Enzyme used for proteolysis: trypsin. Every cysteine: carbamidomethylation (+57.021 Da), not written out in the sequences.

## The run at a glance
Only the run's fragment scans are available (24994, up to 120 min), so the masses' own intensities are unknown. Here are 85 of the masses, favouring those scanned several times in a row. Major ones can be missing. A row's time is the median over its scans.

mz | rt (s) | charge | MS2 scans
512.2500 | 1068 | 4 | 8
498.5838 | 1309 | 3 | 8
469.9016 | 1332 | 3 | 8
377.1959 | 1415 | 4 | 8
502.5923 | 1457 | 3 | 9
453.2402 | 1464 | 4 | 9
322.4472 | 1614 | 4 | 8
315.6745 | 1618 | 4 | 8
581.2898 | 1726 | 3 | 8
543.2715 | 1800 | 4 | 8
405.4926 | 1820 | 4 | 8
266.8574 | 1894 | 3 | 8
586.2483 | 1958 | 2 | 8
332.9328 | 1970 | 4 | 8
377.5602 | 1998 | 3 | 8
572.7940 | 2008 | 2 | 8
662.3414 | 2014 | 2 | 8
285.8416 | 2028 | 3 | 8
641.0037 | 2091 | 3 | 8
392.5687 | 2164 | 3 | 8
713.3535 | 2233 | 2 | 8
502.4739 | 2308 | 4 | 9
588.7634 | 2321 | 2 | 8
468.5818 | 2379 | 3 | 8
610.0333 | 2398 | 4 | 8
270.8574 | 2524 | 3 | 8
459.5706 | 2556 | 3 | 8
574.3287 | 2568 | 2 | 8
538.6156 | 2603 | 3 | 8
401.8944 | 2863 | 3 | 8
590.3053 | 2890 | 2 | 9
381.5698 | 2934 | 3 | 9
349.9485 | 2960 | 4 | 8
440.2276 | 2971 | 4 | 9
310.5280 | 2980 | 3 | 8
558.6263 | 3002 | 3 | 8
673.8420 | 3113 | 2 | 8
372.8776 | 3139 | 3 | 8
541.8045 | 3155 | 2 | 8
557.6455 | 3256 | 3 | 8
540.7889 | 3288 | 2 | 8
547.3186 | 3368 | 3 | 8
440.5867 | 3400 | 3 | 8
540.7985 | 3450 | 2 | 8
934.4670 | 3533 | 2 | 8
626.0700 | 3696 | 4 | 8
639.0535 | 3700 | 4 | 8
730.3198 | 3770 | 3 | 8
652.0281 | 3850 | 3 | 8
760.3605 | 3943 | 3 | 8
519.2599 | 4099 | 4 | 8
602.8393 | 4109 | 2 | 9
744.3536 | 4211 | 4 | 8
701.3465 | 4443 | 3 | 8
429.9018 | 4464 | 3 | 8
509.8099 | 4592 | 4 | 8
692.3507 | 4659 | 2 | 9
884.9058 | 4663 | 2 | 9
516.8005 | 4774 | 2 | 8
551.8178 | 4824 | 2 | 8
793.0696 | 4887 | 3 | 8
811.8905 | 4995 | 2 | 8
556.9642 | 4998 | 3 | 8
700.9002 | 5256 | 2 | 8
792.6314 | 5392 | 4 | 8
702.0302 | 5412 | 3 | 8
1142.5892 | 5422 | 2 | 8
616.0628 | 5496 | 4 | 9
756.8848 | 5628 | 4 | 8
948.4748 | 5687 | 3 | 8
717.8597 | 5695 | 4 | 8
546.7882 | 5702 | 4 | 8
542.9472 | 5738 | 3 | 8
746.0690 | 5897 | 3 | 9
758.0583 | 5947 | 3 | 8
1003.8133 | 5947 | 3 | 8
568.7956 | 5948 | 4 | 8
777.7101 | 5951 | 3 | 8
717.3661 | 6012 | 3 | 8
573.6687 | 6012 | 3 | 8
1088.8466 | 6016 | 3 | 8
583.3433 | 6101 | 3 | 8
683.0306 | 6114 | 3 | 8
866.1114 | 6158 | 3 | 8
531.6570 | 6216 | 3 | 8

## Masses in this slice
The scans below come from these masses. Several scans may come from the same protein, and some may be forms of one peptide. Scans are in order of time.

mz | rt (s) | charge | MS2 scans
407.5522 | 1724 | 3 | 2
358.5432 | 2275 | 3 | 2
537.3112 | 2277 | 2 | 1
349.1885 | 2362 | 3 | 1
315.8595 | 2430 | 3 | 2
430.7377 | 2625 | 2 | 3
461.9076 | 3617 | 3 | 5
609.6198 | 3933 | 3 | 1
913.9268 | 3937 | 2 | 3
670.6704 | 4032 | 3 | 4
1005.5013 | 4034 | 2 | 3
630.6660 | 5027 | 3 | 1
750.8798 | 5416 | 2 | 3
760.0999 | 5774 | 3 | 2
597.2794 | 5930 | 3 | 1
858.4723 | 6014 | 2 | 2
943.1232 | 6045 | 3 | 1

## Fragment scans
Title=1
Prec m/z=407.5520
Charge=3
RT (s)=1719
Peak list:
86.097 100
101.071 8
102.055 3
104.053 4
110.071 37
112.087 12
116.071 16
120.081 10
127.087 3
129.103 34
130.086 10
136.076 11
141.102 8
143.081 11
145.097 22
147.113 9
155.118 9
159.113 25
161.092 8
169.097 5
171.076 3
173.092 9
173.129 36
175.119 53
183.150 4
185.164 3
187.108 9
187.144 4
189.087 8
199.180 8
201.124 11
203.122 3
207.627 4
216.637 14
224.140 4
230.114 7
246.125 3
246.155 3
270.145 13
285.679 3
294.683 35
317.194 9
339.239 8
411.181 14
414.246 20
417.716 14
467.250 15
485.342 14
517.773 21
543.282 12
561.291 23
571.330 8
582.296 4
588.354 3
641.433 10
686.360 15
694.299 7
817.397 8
Explained peaks: M immonium = 104.05 | R-NH3 immonium = 112.09 | a2 = 159.11 | b2-H2O = 169.10 | y1 = 175.12 | b2 = 187.11 | b3-H2O = 270.15 | y5-H2O²⁺ = 285.68 | y5²⁺ = 294.68 | int. TVGR = 414.25 | y7²⁺ = 417.72 | y8²⁺ = 467.25 | y9²⁺ = 517.77 | y10²⁺ = 561.29 | y5-NH3 = 571.33 | y5 = 588.35 | y6-NH3 = 686.36 | y7-NH3 = 817.40
Candidate peptides:
* VSTVMDTVGRR (prob. 99%)

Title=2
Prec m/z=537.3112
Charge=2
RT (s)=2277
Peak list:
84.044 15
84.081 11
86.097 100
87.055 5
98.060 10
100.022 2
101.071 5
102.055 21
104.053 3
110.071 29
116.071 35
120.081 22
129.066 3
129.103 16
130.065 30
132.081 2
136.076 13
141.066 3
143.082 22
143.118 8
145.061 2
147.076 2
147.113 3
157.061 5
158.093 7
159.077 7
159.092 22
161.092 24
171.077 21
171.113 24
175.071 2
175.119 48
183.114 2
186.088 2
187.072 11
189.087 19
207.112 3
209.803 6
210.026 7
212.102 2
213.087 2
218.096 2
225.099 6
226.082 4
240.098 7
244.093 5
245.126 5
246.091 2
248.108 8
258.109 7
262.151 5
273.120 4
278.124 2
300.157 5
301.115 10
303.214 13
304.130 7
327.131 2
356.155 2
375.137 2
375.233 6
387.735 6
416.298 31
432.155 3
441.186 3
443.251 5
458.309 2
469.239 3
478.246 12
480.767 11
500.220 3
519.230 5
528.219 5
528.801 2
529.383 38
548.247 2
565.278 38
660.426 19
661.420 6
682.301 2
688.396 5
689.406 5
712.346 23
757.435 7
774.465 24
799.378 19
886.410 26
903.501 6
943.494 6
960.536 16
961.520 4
Explained peaks: E-H2O immonium = 84.04 | K-NH3 immonium = 84.08 | L/I immonium = 86.10 | N immonium = 87.06 | E immonium = 102.06 | M immonium = 104.05 | a2 = 143.12 | y1-NH3 = 158.09 | b2 = 171.11 | y1 = 175.12 | b3 = 300.16 | int. GEN = 301.12 | y2 = 303.21 | int. ENM = 375.14 | y6²⁺ = 387.74 | y3 = 416.30 | int. GENM = 432.16 | y7-H2O²⁺ = 443.25 | y8²⁺ = 480.77 | b5-NH3 = 528.22 | precursor-NH3²⁺ = 528.80 | y4 = 529.38 | y5 = 660.43 | y6-NH3 = 757.44 | y6 = 774.47 | y7 = 903.50 | y8-NH3 = 943.49 | y8 = 960.54
Candidate peptides:
* LGENMILKR (prob. 99%)

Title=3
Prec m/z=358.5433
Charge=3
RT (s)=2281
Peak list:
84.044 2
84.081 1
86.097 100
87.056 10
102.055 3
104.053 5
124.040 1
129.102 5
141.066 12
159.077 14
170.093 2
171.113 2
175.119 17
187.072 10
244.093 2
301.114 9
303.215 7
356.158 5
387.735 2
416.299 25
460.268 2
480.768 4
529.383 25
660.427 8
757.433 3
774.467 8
The same neutral mass as scan 2, in a different charge state and at about the same time. Recurring here: that scan's y1, y2, y3, y4, y5, y6, y6²⁺ and y8²⁺.
Explained peaks: E-H2O immonium = 84.04 | K-NH3 immonium = 84.08 | L/I immonium = 86.10 | N immonium = 87.06 | E immonium = 102.06 | M immonium = 104.05 | int. GE-CO = 159.08 | b2 = 171.11 | y1 = 175.12 | int. GE = 187.07 | int. EN = 244.09 | int. GEN = 301.11 | y2 = 303.22 | y6²⁺ = 387.74 | y3 = 416.30 | y8²⁺ = 480.77 | y4 = 529.38 | y5 = 660.43 | y6-NH3 = 757.43 | y6 = 774.47
Candidate peptides:
* LGENMILKR (prob. 99%)

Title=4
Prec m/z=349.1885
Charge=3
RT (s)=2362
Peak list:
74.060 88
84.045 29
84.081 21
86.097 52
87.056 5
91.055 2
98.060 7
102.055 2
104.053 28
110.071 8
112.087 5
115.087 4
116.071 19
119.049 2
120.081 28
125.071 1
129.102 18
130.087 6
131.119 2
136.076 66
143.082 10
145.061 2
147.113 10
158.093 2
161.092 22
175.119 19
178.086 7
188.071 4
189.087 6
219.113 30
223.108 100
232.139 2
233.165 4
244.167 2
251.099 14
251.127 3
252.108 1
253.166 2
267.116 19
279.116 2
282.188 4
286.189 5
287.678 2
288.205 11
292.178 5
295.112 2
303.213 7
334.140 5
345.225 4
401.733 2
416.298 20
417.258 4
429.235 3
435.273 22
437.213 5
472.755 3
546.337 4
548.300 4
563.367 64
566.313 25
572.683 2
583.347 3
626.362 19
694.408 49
Explained peaks: y1²⁺ = 74.06 | K-NH3 immonium = 84.08 | L/I immonium = 86.10 | M immonium = 104.05 | R-NH3 immonium = 112.09 | F immonium = 120.08 | y1-H2O = 129.10 | y1-NH3 = 130.09 | Y immonium = 136.08 | y1 = 147.11 | a2 = 161.09 | b2 = 189.09 | y5³⁺ = 232.14 | int. YM-CO = 267.12 | int. MF = 279.12 | y4²⁺ = 282.19 | y2-NH3 = 286.19 | int. YM = 295.11 | y2 = 303.21 | b3-H2O = 334.14 | y3 = 416.30 | y6²⁺ = 429.24 | y7²⁺ = 472.76 | y4-NH3 = 546.34 | int. MFLR = 548.30 | y4 = 563.37 | y5 = 694.41
Candidate peptides:
* TSYMFLRK (prob. 99%)

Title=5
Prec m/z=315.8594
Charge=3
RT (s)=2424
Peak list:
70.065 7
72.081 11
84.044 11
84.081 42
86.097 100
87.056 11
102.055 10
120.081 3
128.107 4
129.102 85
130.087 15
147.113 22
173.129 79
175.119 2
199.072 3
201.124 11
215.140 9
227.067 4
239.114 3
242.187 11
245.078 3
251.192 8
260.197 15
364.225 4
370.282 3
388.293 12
Explained peaks: E-H2O immonium = 84.04 | K-NH3 immonium = 84.08 | L/I immonium = 86.10 | E immonium = 102.06 | y1-H2O = 129.10 | y1-NH3 = 130.09 | y1 = 147.11 | a2 = 173.13 | b2 = 201.12 | int. ED-H2O = 227.07 | y2-H2O = 242.19 | int. ED = 245.08 | y4²⁺ = 251.19 | y2 = 260.20 | y6-H2O²⁺ = 364.23 | y3-H2O = 370.28 | y3 = 388.29
Candidate peptides:
* SLEDLKLK (prob. 99%)

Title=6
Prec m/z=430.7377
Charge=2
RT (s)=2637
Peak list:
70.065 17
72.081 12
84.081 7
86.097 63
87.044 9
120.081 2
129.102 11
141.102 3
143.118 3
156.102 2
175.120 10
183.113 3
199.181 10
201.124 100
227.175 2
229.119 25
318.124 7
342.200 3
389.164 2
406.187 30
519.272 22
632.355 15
Explained peaks: L/I immonium = 86.10 | y1 = 175.12 | int. IL-CO = 199.18 | a2 = 201.12 | int. IL = 227.18 | b2 = 229.12 | y2-NH3 = 318.12 | b3 = 342.20 | y3-NH3 = 389.16 | y3 = 406.19 | y4 = 519.27 | y5 = 632.36
Candidate peptides:
* DILIACR (prob. 99%)

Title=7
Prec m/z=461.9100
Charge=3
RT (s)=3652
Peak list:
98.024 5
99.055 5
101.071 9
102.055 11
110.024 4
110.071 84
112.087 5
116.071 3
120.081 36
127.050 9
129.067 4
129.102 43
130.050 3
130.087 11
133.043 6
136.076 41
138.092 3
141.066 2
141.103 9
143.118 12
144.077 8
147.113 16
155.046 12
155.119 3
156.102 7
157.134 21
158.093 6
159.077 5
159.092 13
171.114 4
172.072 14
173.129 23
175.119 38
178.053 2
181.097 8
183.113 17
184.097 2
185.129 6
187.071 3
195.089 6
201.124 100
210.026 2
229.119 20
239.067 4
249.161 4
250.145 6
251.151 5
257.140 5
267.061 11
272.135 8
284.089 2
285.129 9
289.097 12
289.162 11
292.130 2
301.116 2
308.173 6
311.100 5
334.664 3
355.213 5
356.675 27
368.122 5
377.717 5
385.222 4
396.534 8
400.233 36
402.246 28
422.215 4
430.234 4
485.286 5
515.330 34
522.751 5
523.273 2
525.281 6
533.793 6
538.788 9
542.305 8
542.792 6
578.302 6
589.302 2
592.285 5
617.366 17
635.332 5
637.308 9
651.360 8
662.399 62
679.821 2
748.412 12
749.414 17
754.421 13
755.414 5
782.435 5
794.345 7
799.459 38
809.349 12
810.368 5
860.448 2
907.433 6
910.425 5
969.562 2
Explained peaks: E immonium = 102.06 | H immonium = 110.07 | R-NH3 immonium = 112.09 | F immonium = 120.08 | a2 = 144.08 | b2-NH3 = 155.05 | y1-NH3 = 158.09 | b2 = 172.07 | y1 = 175.12 | y2-NH3 = 272.14 | b3-NH3 = 284.09 | y2 = 289.16 | b3 = 301.12 | int. GIH = 308.17 | y3-NH3 = 385.22 | y6²⁺ = 400.23 | y3 = 402.25 | int. NGIH = 422.22 | y8²⁺ = 485.29 | y4 = 515.33 | y9-NH3²⁺ = 533.79 | y9²⁺ = 542.31 | y5 = 662.40 | y6-NH3 = 782.44 | y6 = 799.46 | y8 = 969.56
Candidate peptides:
* NGENGIHFLLNR (prob. 99%)

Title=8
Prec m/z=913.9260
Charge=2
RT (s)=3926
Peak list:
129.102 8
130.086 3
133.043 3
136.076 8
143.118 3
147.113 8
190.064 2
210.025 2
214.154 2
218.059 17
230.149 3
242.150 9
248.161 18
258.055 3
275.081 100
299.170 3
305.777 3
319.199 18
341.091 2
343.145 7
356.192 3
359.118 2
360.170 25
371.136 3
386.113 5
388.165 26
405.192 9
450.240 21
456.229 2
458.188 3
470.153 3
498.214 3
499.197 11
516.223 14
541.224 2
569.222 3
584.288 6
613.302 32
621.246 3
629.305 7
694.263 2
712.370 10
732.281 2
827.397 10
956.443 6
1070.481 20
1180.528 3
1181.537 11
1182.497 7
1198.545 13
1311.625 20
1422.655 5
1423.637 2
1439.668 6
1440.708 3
Explained peaks: y1-H2O = 129.10 | y1-NH3 = 130.09 | a1 = 133.04 | Y immonium = 136.08 | y1 = 147.11 | a2 = 190.06 | int. LQ-CO = 214.15 | b2 = 218.06 | y2-H2O = 230.15 | int. LQ = 242.15 | y2 = 248.16 | b3 = 275.08 | int. GLQ = 299.17 | y3 = 319.20 | int. LQN = 356.19 | int. NED = 359.12 | a4 = 360.17 | b4 = 388.17 | y4 = 450.24 | int. NEDV = 458.19 | b5-H2O = 498.21 | b5-NH3 = 499.20 | b5 = 516.22 | y5 = 613.30 | b6 = 629.31 | y6 = 712.37 | y7 = 827.40 | y8 = 956.44 | y9 = 1070.48 | y10-H2O = 1180.53 | y10 = 1198.55 | y11 = 1311.63 | y12-NH3 = 1422.66
Candidate peptides:
* CGGLQLQNEDVYMATK (prob. 99%)

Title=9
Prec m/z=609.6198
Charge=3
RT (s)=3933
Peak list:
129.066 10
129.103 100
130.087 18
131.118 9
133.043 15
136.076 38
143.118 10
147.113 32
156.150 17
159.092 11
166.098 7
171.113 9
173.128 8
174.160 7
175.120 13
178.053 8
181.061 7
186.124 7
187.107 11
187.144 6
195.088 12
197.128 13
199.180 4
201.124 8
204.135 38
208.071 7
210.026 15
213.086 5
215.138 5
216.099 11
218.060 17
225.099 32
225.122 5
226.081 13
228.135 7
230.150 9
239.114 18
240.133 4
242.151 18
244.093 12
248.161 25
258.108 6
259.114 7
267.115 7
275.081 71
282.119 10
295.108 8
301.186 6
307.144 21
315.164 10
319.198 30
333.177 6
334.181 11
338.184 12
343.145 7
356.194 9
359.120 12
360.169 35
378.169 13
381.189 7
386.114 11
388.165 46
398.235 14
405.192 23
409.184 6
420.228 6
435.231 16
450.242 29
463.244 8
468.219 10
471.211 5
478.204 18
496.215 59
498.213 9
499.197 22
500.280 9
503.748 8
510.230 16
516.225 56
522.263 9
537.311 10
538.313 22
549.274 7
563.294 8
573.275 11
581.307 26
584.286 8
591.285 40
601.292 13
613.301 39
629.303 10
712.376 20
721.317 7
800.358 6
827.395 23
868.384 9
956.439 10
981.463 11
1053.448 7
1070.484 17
The same neutral mass as scan 8, at another charge and at about the same time. The peaks in common include scan 8's y2, y3, y4, y5, y6, y7, y8 and y9.
Explained peaks: y1-H2O = 129.10 | y1-NH3 = 130.09 | a1 = 133.04 | Y immonium = 136.08 | y1 = 147.11 | b2 = 218.06 | int. GGL = 228.14 | y2-H2O = 230.15 | y2 = 248.16 | b3 = 275.08 | y3-H2O = 301.19 | y3 = 319.20 | int. LQN = 356.19 | int. NED = 359.12 | a4 = 360.17 | int. DVY = 378.17 | b4 = 388.17 | y4 = 450.24 | b5-H2O = 498.21 | b5-NH3 = 499.20 | b5 = 516.23 | y5 = 613.30 | b6 = 629.30 | y6 = 712.38 | y7 = 827.40 | y8 = 956.44 | y9-NH3 = 1053.45 | y9 = 1070.48
Candidate peptides:
* CGGLQLQNEDVYMATK (prob. 99%)

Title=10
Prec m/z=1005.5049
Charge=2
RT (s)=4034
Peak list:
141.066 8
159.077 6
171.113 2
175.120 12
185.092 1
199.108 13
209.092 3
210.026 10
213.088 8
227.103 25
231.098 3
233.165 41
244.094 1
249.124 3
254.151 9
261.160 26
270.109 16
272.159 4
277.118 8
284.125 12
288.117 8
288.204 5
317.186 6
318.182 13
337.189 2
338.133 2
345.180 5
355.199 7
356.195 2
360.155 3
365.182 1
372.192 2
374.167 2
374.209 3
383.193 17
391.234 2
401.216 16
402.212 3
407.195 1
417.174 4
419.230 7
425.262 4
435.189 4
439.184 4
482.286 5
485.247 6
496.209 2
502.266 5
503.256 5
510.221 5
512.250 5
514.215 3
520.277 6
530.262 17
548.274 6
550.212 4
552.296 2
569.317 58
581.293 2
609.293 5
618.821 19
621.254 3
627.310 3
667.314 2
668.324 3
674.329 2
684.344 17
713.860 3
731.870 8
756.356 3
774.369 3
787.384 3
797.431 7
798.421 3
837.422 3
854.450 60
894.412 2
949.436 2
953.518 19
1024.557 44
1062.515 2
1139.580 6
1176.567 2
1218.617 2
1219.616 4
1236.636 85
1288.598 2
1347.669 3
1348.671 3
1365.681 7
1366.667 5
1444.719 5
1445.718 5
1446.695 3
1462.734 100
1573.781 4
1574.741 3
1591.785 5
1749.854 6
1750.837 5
Explained peaks: int. GT-H2O = 141.07 | int. GT = 159.08 | int. LG = 171.11 | y1 = 175.12 | int. PD-CO = 185.09 | int. EP-CO = 199.11 | int. EP-H2O = 209.09 | int. PD = 213.09 | int. EP = 227.10 | int. TE = 231.10 | a2 = 233.17 | int. LGT-H2O = 254.15 | b2 = 261.16 | int. LGT = 272.16 | int. PDA = 284.13 | y2 = 288.20 | b3 = 318.18 | int. PDAV = 383.19 | a4 = 391.23 | b4-H2O = 401.22 | b4 = 419.23 | y3 = 425.26 | int. PEPD = 439.18 | y4 = 482.29 | int. PEPDA = 510.22 | a5 = 520.28 | b5-H2O = 530.26 | b5 = 548.27 | y5-NH3 = 552.30 | y5 = 569.32 | int. PEPDAV = 609.29 | y12²⁺ = 618.82 | b6-H2O = 627.31 | y6-NH3 = 667.31 | y6 = 684.34 | y14²⁺ = 731.87 | b7-H2O = 756.36 | b7 = 774.37 | y15-H2O²⁺ = 787.38 | y7 = 797.43 | y8-NH3 = 837.42 | y8 = 854.45 | y9 = 953.52 | y10 = 1024.56 | y11 = 1139.58 | y12-H2O = 1218.62 | y12-NH3 = 1219.62 | y12 = 1236.64 | y13-H2O = 1347.67 | y13-H2O isotope = 1348.67 | y13 = 1365.68 | y14-H2O = 1444.72 | y14-NH3 = 1445.72 | y14 = 1462.73 | y15-NH3 = 1574.74 | y15 = 1591.79 | y17 = 1749.85
Candidate peptides:
* FLGTEPEPDAVGLDSGHIR (prob. 99%)

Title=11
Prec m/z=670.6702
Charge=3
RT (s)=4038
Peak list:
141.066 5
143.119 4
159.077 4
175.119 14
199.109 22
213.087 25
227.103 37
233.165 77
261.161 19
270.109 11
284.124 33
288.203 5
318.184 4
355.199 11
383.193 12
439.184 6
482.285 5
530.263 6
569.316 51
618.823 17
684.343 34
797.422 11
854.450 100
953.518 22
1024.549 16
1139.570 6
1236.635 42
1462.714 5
The same neutral mass as scan 10, in a different charge state and at about the same time. The peaks in common include scan 10's y5, y6, y7, y8, y9, y10, y12 and y12²⁺.
Explained peaks: int. GT-H2O = 141.07 | int. GT = 159.08 | y1 = 175.12 | int. EP-CO = 199.11 | int. PD = 213.09 | int. EP = 227.10 | a2 = 233.17 | b2 = 261.16 | int. PDA = 284.12 | y2 = 288.20 | b3 = 318.18 | int. PDAV = 383.19 | int. PEPD = 439.18 | y4 = 482.29 | b5-H2O = 530.26 | y5 = 569.32 | y12²⁺ = 618.82 | y6 = 684.34 | y7 = 797.42 | y8 = 854.45 | y9 = 953.52 | y10 = 1024.55 | y12 = 1236.64
Candidate peptides:
* FLGTEPEPDAVGLDSGHIR (prob. 99%)

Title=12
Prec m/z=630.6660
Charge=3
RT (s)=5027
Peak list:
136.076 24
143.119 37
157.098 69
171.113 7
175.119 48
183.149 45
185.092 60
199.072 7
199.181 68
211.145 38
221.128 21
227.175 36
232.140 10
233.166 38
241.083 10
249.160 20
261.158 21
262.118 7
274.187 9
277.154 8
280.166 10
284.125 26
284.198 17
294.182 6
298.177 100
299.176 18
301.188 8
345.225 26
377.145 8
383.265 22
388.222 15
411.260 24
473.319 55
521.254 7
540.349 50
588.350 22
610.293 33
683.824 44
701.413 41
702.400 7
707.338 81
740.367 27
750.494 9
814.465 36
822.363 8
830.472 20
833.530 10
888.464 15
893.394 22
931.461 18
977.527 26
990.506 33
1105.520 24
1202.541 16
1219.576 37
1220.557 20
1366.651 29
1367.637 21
Explained peaks: int. AV-CO = 143.12 | a2 = 157.10 | int. AV = 171.11 | y1 = 175.12 | int. PL-CO = 183.15 | b2 = 185.09 | int. LI-CO = 199.18 | int. PL = 211.15 | int. LI = 227.18 | int. IF-CO = 233.17 | int. IF = 261.16 | int. FN = 262.12 | y2 = 274.19 | b3-H2O = 280.17 | b3 = 298.18 | y3 = 345.23 | int. FND = 377.15 | a4 = 383.27 | b4 = 411.26 | y4 = 473.32 | y5 = 588.35 | y10²⁺ = 610.29 | y11²⁺ = 683.82 | y12²⁺ = 740.37 | y7 = 830.47 | y8 = 990.51 | y9 = 1105.52 | y10-NH3 = 1202.54 | y10 = 1219.58 | y11 = 1366.65
Candidate peptides:
* SPLIIFNDCELDKAVR (prob. 99%)

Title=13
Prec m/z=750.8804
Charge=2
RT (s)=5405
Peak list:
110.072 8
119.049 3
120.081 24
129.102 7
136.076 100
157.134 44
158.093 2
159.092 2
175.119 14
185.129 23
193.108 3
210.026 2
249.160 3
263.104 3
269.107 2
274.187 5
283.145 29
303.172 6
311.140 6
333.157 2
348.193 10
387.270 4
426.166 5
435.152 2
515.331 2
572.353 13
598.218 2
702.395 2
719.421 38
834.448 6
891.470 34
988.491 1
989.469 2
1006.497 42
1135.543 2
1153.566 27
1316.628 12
Explained peaks: F immonium = 120.08 | Y immonium = 136.08 | a2 = 157.13 | y1-NH3 = 158.09 | y1 = 175.12 | b2 = 185.13 | int. FD = 263.10 | y2 = 274.19 | int. YF-CO = 283.15 | int. YF = 311.14 | int. FGQ = 333.16 | b3 = 348.19 | y3 = 387.27 | int. YFD = 426.17 | int. FDGD = 435.15 | y4 = 515.33 | y5 = 572.35 | y6-NH3 = 702.40 | y6 = 719.42 | y7 = 834.45 | y8 = 891.47 | y9-H2O = 988.49 | y9-NH3 = 989.47 | y9 = 1006.50 | y10 = 1153.57 | y11 = 1316.63
Candidate peptides:
* AIYFDGDFGQIVR (prob. 99%)

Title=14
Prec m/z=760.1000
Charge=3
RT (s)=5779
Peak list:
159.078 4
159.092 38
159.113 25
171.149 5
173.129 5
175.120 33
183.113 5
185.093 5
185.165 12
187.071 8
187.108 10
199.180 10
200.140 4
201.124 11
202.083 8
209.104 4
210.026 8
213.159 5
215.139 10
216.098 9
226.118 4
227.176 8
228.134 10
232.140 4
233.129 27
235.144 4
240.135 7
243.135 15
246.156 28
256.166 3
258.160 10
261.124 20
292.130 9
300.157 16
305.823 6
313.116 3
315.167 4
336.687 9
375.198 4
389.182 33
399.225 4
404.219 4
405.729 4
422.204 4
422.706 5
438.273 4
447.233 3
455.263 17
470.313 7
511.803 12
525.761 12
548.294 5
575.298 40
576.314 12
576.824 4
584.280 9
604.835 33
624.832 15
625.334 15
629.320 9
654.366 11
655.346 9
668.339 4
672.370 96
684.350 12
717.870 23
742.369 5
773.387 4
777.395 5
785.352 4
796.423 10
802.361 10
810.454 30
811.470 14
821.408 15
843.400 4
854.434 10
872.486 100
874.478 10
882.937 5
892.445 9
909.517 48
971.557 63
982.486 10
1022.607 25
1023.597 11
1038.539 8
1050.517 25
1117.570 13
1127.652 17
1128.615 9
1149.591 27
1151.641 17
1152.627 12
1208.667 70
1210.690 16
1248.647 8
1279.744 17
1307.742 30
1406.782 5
Explained peaks: int. EG-CO = 159.08 | int. LS-CO = 173.13 | y1 = 175.12 | int. LS-H2O = 183.11 | int. SP = 185.09 | int. VL-CO = 185.17 | int. EG = 187.07 | a2 = 199.18 | int. LS = 201.12 | int. VL = 213.16 | int. LE-CO = 215.14 | int. PQ = 226.12 | b2 = 227.18 | int. LE = 243.14 | y2 = 246.16 | int. GVV = 256.17 | int. LEG = 300.16 | y6²⁺ = 336.69 | y3 = 375.20 | int. VLEG = 399.23 | b7²⁺ = 405.73 | b8²⁺ = 455.26 | b4 = 470.31 | b9²⁺ = 511.80 | b10²⁺ = 576.31 | b11²⁺ = 604.84 | b12²⁺ = 654.37 | y6-NH3 = 655.35 | y6 = 672.37 | y7-NH3 = 742.37 | b7 = 810.45 | y8 = 872.49 | b8 = 909.52 | y9 = 971.56 | b9 = 1022.61 | y11 = 1127.65 | b10 = 1151.64 | b11 = 1208.67 | a12 = 1279.74 | b12 = 1307.74 | b13 = 1406.78
Candidate peptides:
* LLSRPQDVLEGVVLSPSLEAR (prob. 99%)

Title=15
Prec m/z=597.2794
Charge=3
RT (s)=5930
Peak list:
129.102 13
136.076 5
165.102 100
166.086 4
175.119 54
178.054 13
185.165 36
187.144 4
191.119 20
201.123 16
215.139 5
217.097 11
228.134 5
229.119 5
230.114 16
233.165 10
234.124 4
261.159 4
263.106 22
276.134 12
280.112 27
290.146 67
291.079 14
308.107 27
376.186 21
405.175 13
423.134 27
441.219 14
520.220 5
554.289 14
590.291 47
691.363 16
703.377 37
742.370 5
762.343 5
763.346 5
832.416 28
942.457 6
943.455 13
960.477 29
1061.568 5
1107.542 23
Explained peaks: y1 = 175.12 | int. DL-CO = 201.12 | int. DL = 229.12 | int. LF-CO = 233.17 | int. LF = 261.16 | int. FQ = 276.13 | a2 = 280.11 | y2 = 290.15 | b2 = 308.11 | int. FDL = 376.19 | y3 = 405.18 | int. CFD = 423.13 | y5 = 590.29 | y6 = 703.38 | y7 = 832.42 | y8-H2O = 942.46 | y8-NH3 = 943.46 | y8 = 960.48 | y9 = 1107.54
Candidate peptides:
* FCFDLFQEIGKDDR (prob. 99%)

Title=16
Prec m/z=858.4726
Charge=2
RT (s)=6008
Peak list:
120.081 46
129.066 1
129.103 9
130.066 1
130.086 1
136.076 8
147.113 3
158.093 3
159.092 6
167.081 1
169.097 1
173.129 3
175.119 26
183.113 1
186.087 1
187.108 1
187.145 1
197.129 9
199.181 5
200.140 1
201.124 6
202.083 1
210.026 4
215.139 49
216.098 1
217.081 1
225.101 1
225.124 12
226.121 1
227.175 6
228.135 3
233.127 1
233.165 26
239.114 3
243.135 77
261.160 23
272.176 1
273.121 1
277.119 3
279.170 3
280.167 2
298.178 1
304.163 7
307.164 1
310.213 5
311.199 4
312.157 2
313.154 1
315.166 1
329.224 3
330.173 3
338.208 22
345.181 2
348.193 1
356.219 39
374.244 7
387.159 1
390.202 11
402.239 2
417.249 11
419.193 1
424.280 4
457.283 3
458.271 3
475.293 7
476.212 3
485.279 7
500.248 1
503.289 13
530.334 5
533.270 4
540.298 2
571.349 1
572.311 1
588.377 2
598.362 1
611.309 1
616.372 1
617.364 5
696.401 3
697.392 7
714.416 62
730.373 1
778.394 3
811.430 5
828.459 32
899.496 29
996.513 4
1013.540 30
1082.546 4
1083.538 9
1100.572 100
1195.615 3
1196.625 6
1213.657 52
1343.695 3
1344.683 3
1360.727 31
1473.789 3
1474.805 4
Explained peaks: F immonium = 120.08 | y1-NH3 = 158.09 | int. LS-CO = 173.13 | y1 = 175.12 | int. LS-H2O = 183.11 | int. NA = 186.09 | int. LL-CO = 199.18 | int. LS = 201.12 | int. SN = 202.08 | a2 = 215.14 | b2-H2O = 225.12 | int. LL = 227.18 | int. LF-CO = 233.17 | b2 = 243.14 | int. LF = 261.16 | int. SNA = 273.12 | int. PSL-H2O = 280.17 | int. PSL = 298.18 | y2 = 304.16 | int. LSN = 315.17 | b3-H2O = 338.21 | int. FLS = 348.19 | b3 = 356.22 | int. LLF = 374.24 | y3 = 417.25 | a4 = 475.29 | b4-H2O = 485.28 | b4 = 503.29 | y4 = 530.33 | a5 = 588.38 | b5-H2O = 598.36 | b5 = 616.37 | y5 = 617.36 | y6-H2O = 696.40 | y6-NH3 = 697.39 | y6 = 714.42 | y7-NH3 = 811.43 | y7 = 828.46 | y8 = 899.50 | y9-NH3 = 996.51 | y9 = 1013.54 | b10-NH3 = 1082.55 | y10-NH3 = 1083.54 | y10 = 1100.57 | y11-NH3 = 1196.63 | y11 = 1213.66 | y12-NH3 = 1343.70 | y12 = 1360.73
Candidate peptides:
* ELLFLSNANPSLLER (prob. 99%)

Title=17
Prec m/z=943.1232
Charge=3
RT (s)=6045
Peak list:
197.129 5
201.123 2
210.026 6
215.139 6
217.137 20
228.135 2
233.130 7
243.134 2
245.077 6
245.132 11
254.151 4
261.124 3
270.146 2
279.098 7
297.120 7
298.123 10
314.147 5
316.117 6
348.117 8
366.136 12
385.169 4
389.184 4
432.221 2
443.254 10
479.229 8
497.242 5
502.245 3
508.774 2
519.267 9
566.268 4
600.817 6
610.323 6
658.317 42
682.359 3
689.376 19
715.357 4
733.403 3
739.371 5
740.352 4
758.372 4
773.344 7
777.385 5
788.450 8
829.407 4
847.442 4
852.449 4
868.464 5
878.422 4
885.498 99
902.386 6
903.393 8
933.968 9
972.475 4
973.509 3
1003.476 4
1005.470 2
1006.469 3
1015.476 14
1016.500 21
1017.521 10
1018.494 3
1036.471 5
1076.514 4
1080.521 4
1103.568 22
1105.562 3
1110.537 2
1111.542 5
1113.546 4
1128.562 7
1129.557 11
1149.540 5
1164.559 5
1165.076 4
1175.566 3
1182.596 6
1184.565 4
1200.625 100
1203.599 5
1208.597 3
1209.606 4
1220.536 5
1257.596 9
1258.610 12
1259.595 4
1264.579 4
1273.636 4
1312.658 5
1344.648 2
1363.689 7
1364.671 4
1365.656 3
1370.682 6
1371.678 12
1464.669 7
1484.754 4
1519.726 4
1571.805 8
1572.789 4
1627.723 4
Explained peaks: int. PV = 197.13 | int. TI = 215.14 | a2 = 217.14 | int. YP-CO = 233.13 | int. DE = 245.08 | b2 = 245.13 | int. PVG = 254.15 | int. YP = 261.12 | int. DEA = 316.12 | y8²⁺ = 443.25 | y4-NH3 = 502.25 | y9²⁺ = 508.77 | y4 = 519.27 | y11²⁺ = 600.82 | y6 = 689.38 | y7 = 788.45 | y8-NH3 = 868.46 | y8 = 885.50 | b9 = 1036.47 | y10 = 1103.57 | y11-H2O = 1182.60 | y11 = 1200.63 | b11 = 1264.58 | y12 = 1363.69 | b13 = 1464.67 | b14 = 1627.72
Candidate peptides:
* LMFDENGKTIDEAYPSMPVGITGWR (prob. 99%)

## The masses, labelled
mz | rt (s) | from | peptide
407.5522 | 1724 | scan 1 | VSTVMDTVGRR
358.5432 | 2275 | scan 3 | LGENMILKR
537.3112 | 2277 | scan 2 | LGENMILKR
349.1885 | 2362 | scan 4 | TSYMFLRK
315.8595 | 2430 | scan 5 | SLEDLKLK
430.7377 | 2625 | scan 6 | DILIACR
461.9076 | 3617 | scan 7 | NGENGIHFLLNR
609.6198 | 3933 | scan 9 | CGGLQLQNEDVYMATK
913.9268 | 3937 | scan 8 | CGGLQLQNEDVYMATK
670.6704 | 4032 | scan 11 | FLGTEPEPDAVGLDSGHIR
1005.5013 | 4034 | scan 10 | FLGTEPEPDAVGLDSGHIR
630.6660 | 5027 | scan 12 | SPLIIFNDCELDKAVR
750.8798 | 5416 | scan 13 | AIYFDGDFGQIVR
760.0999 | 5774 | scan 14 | LLSRPQDVLEGVVLSPSLEAR
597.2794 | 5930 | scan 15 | FCFDLFQEIGKDDR
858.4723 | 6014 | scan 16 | ELLFLSNANPSLLER
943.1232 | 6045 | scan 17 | LMFDENGKTIDEAYPSMPVGITGWR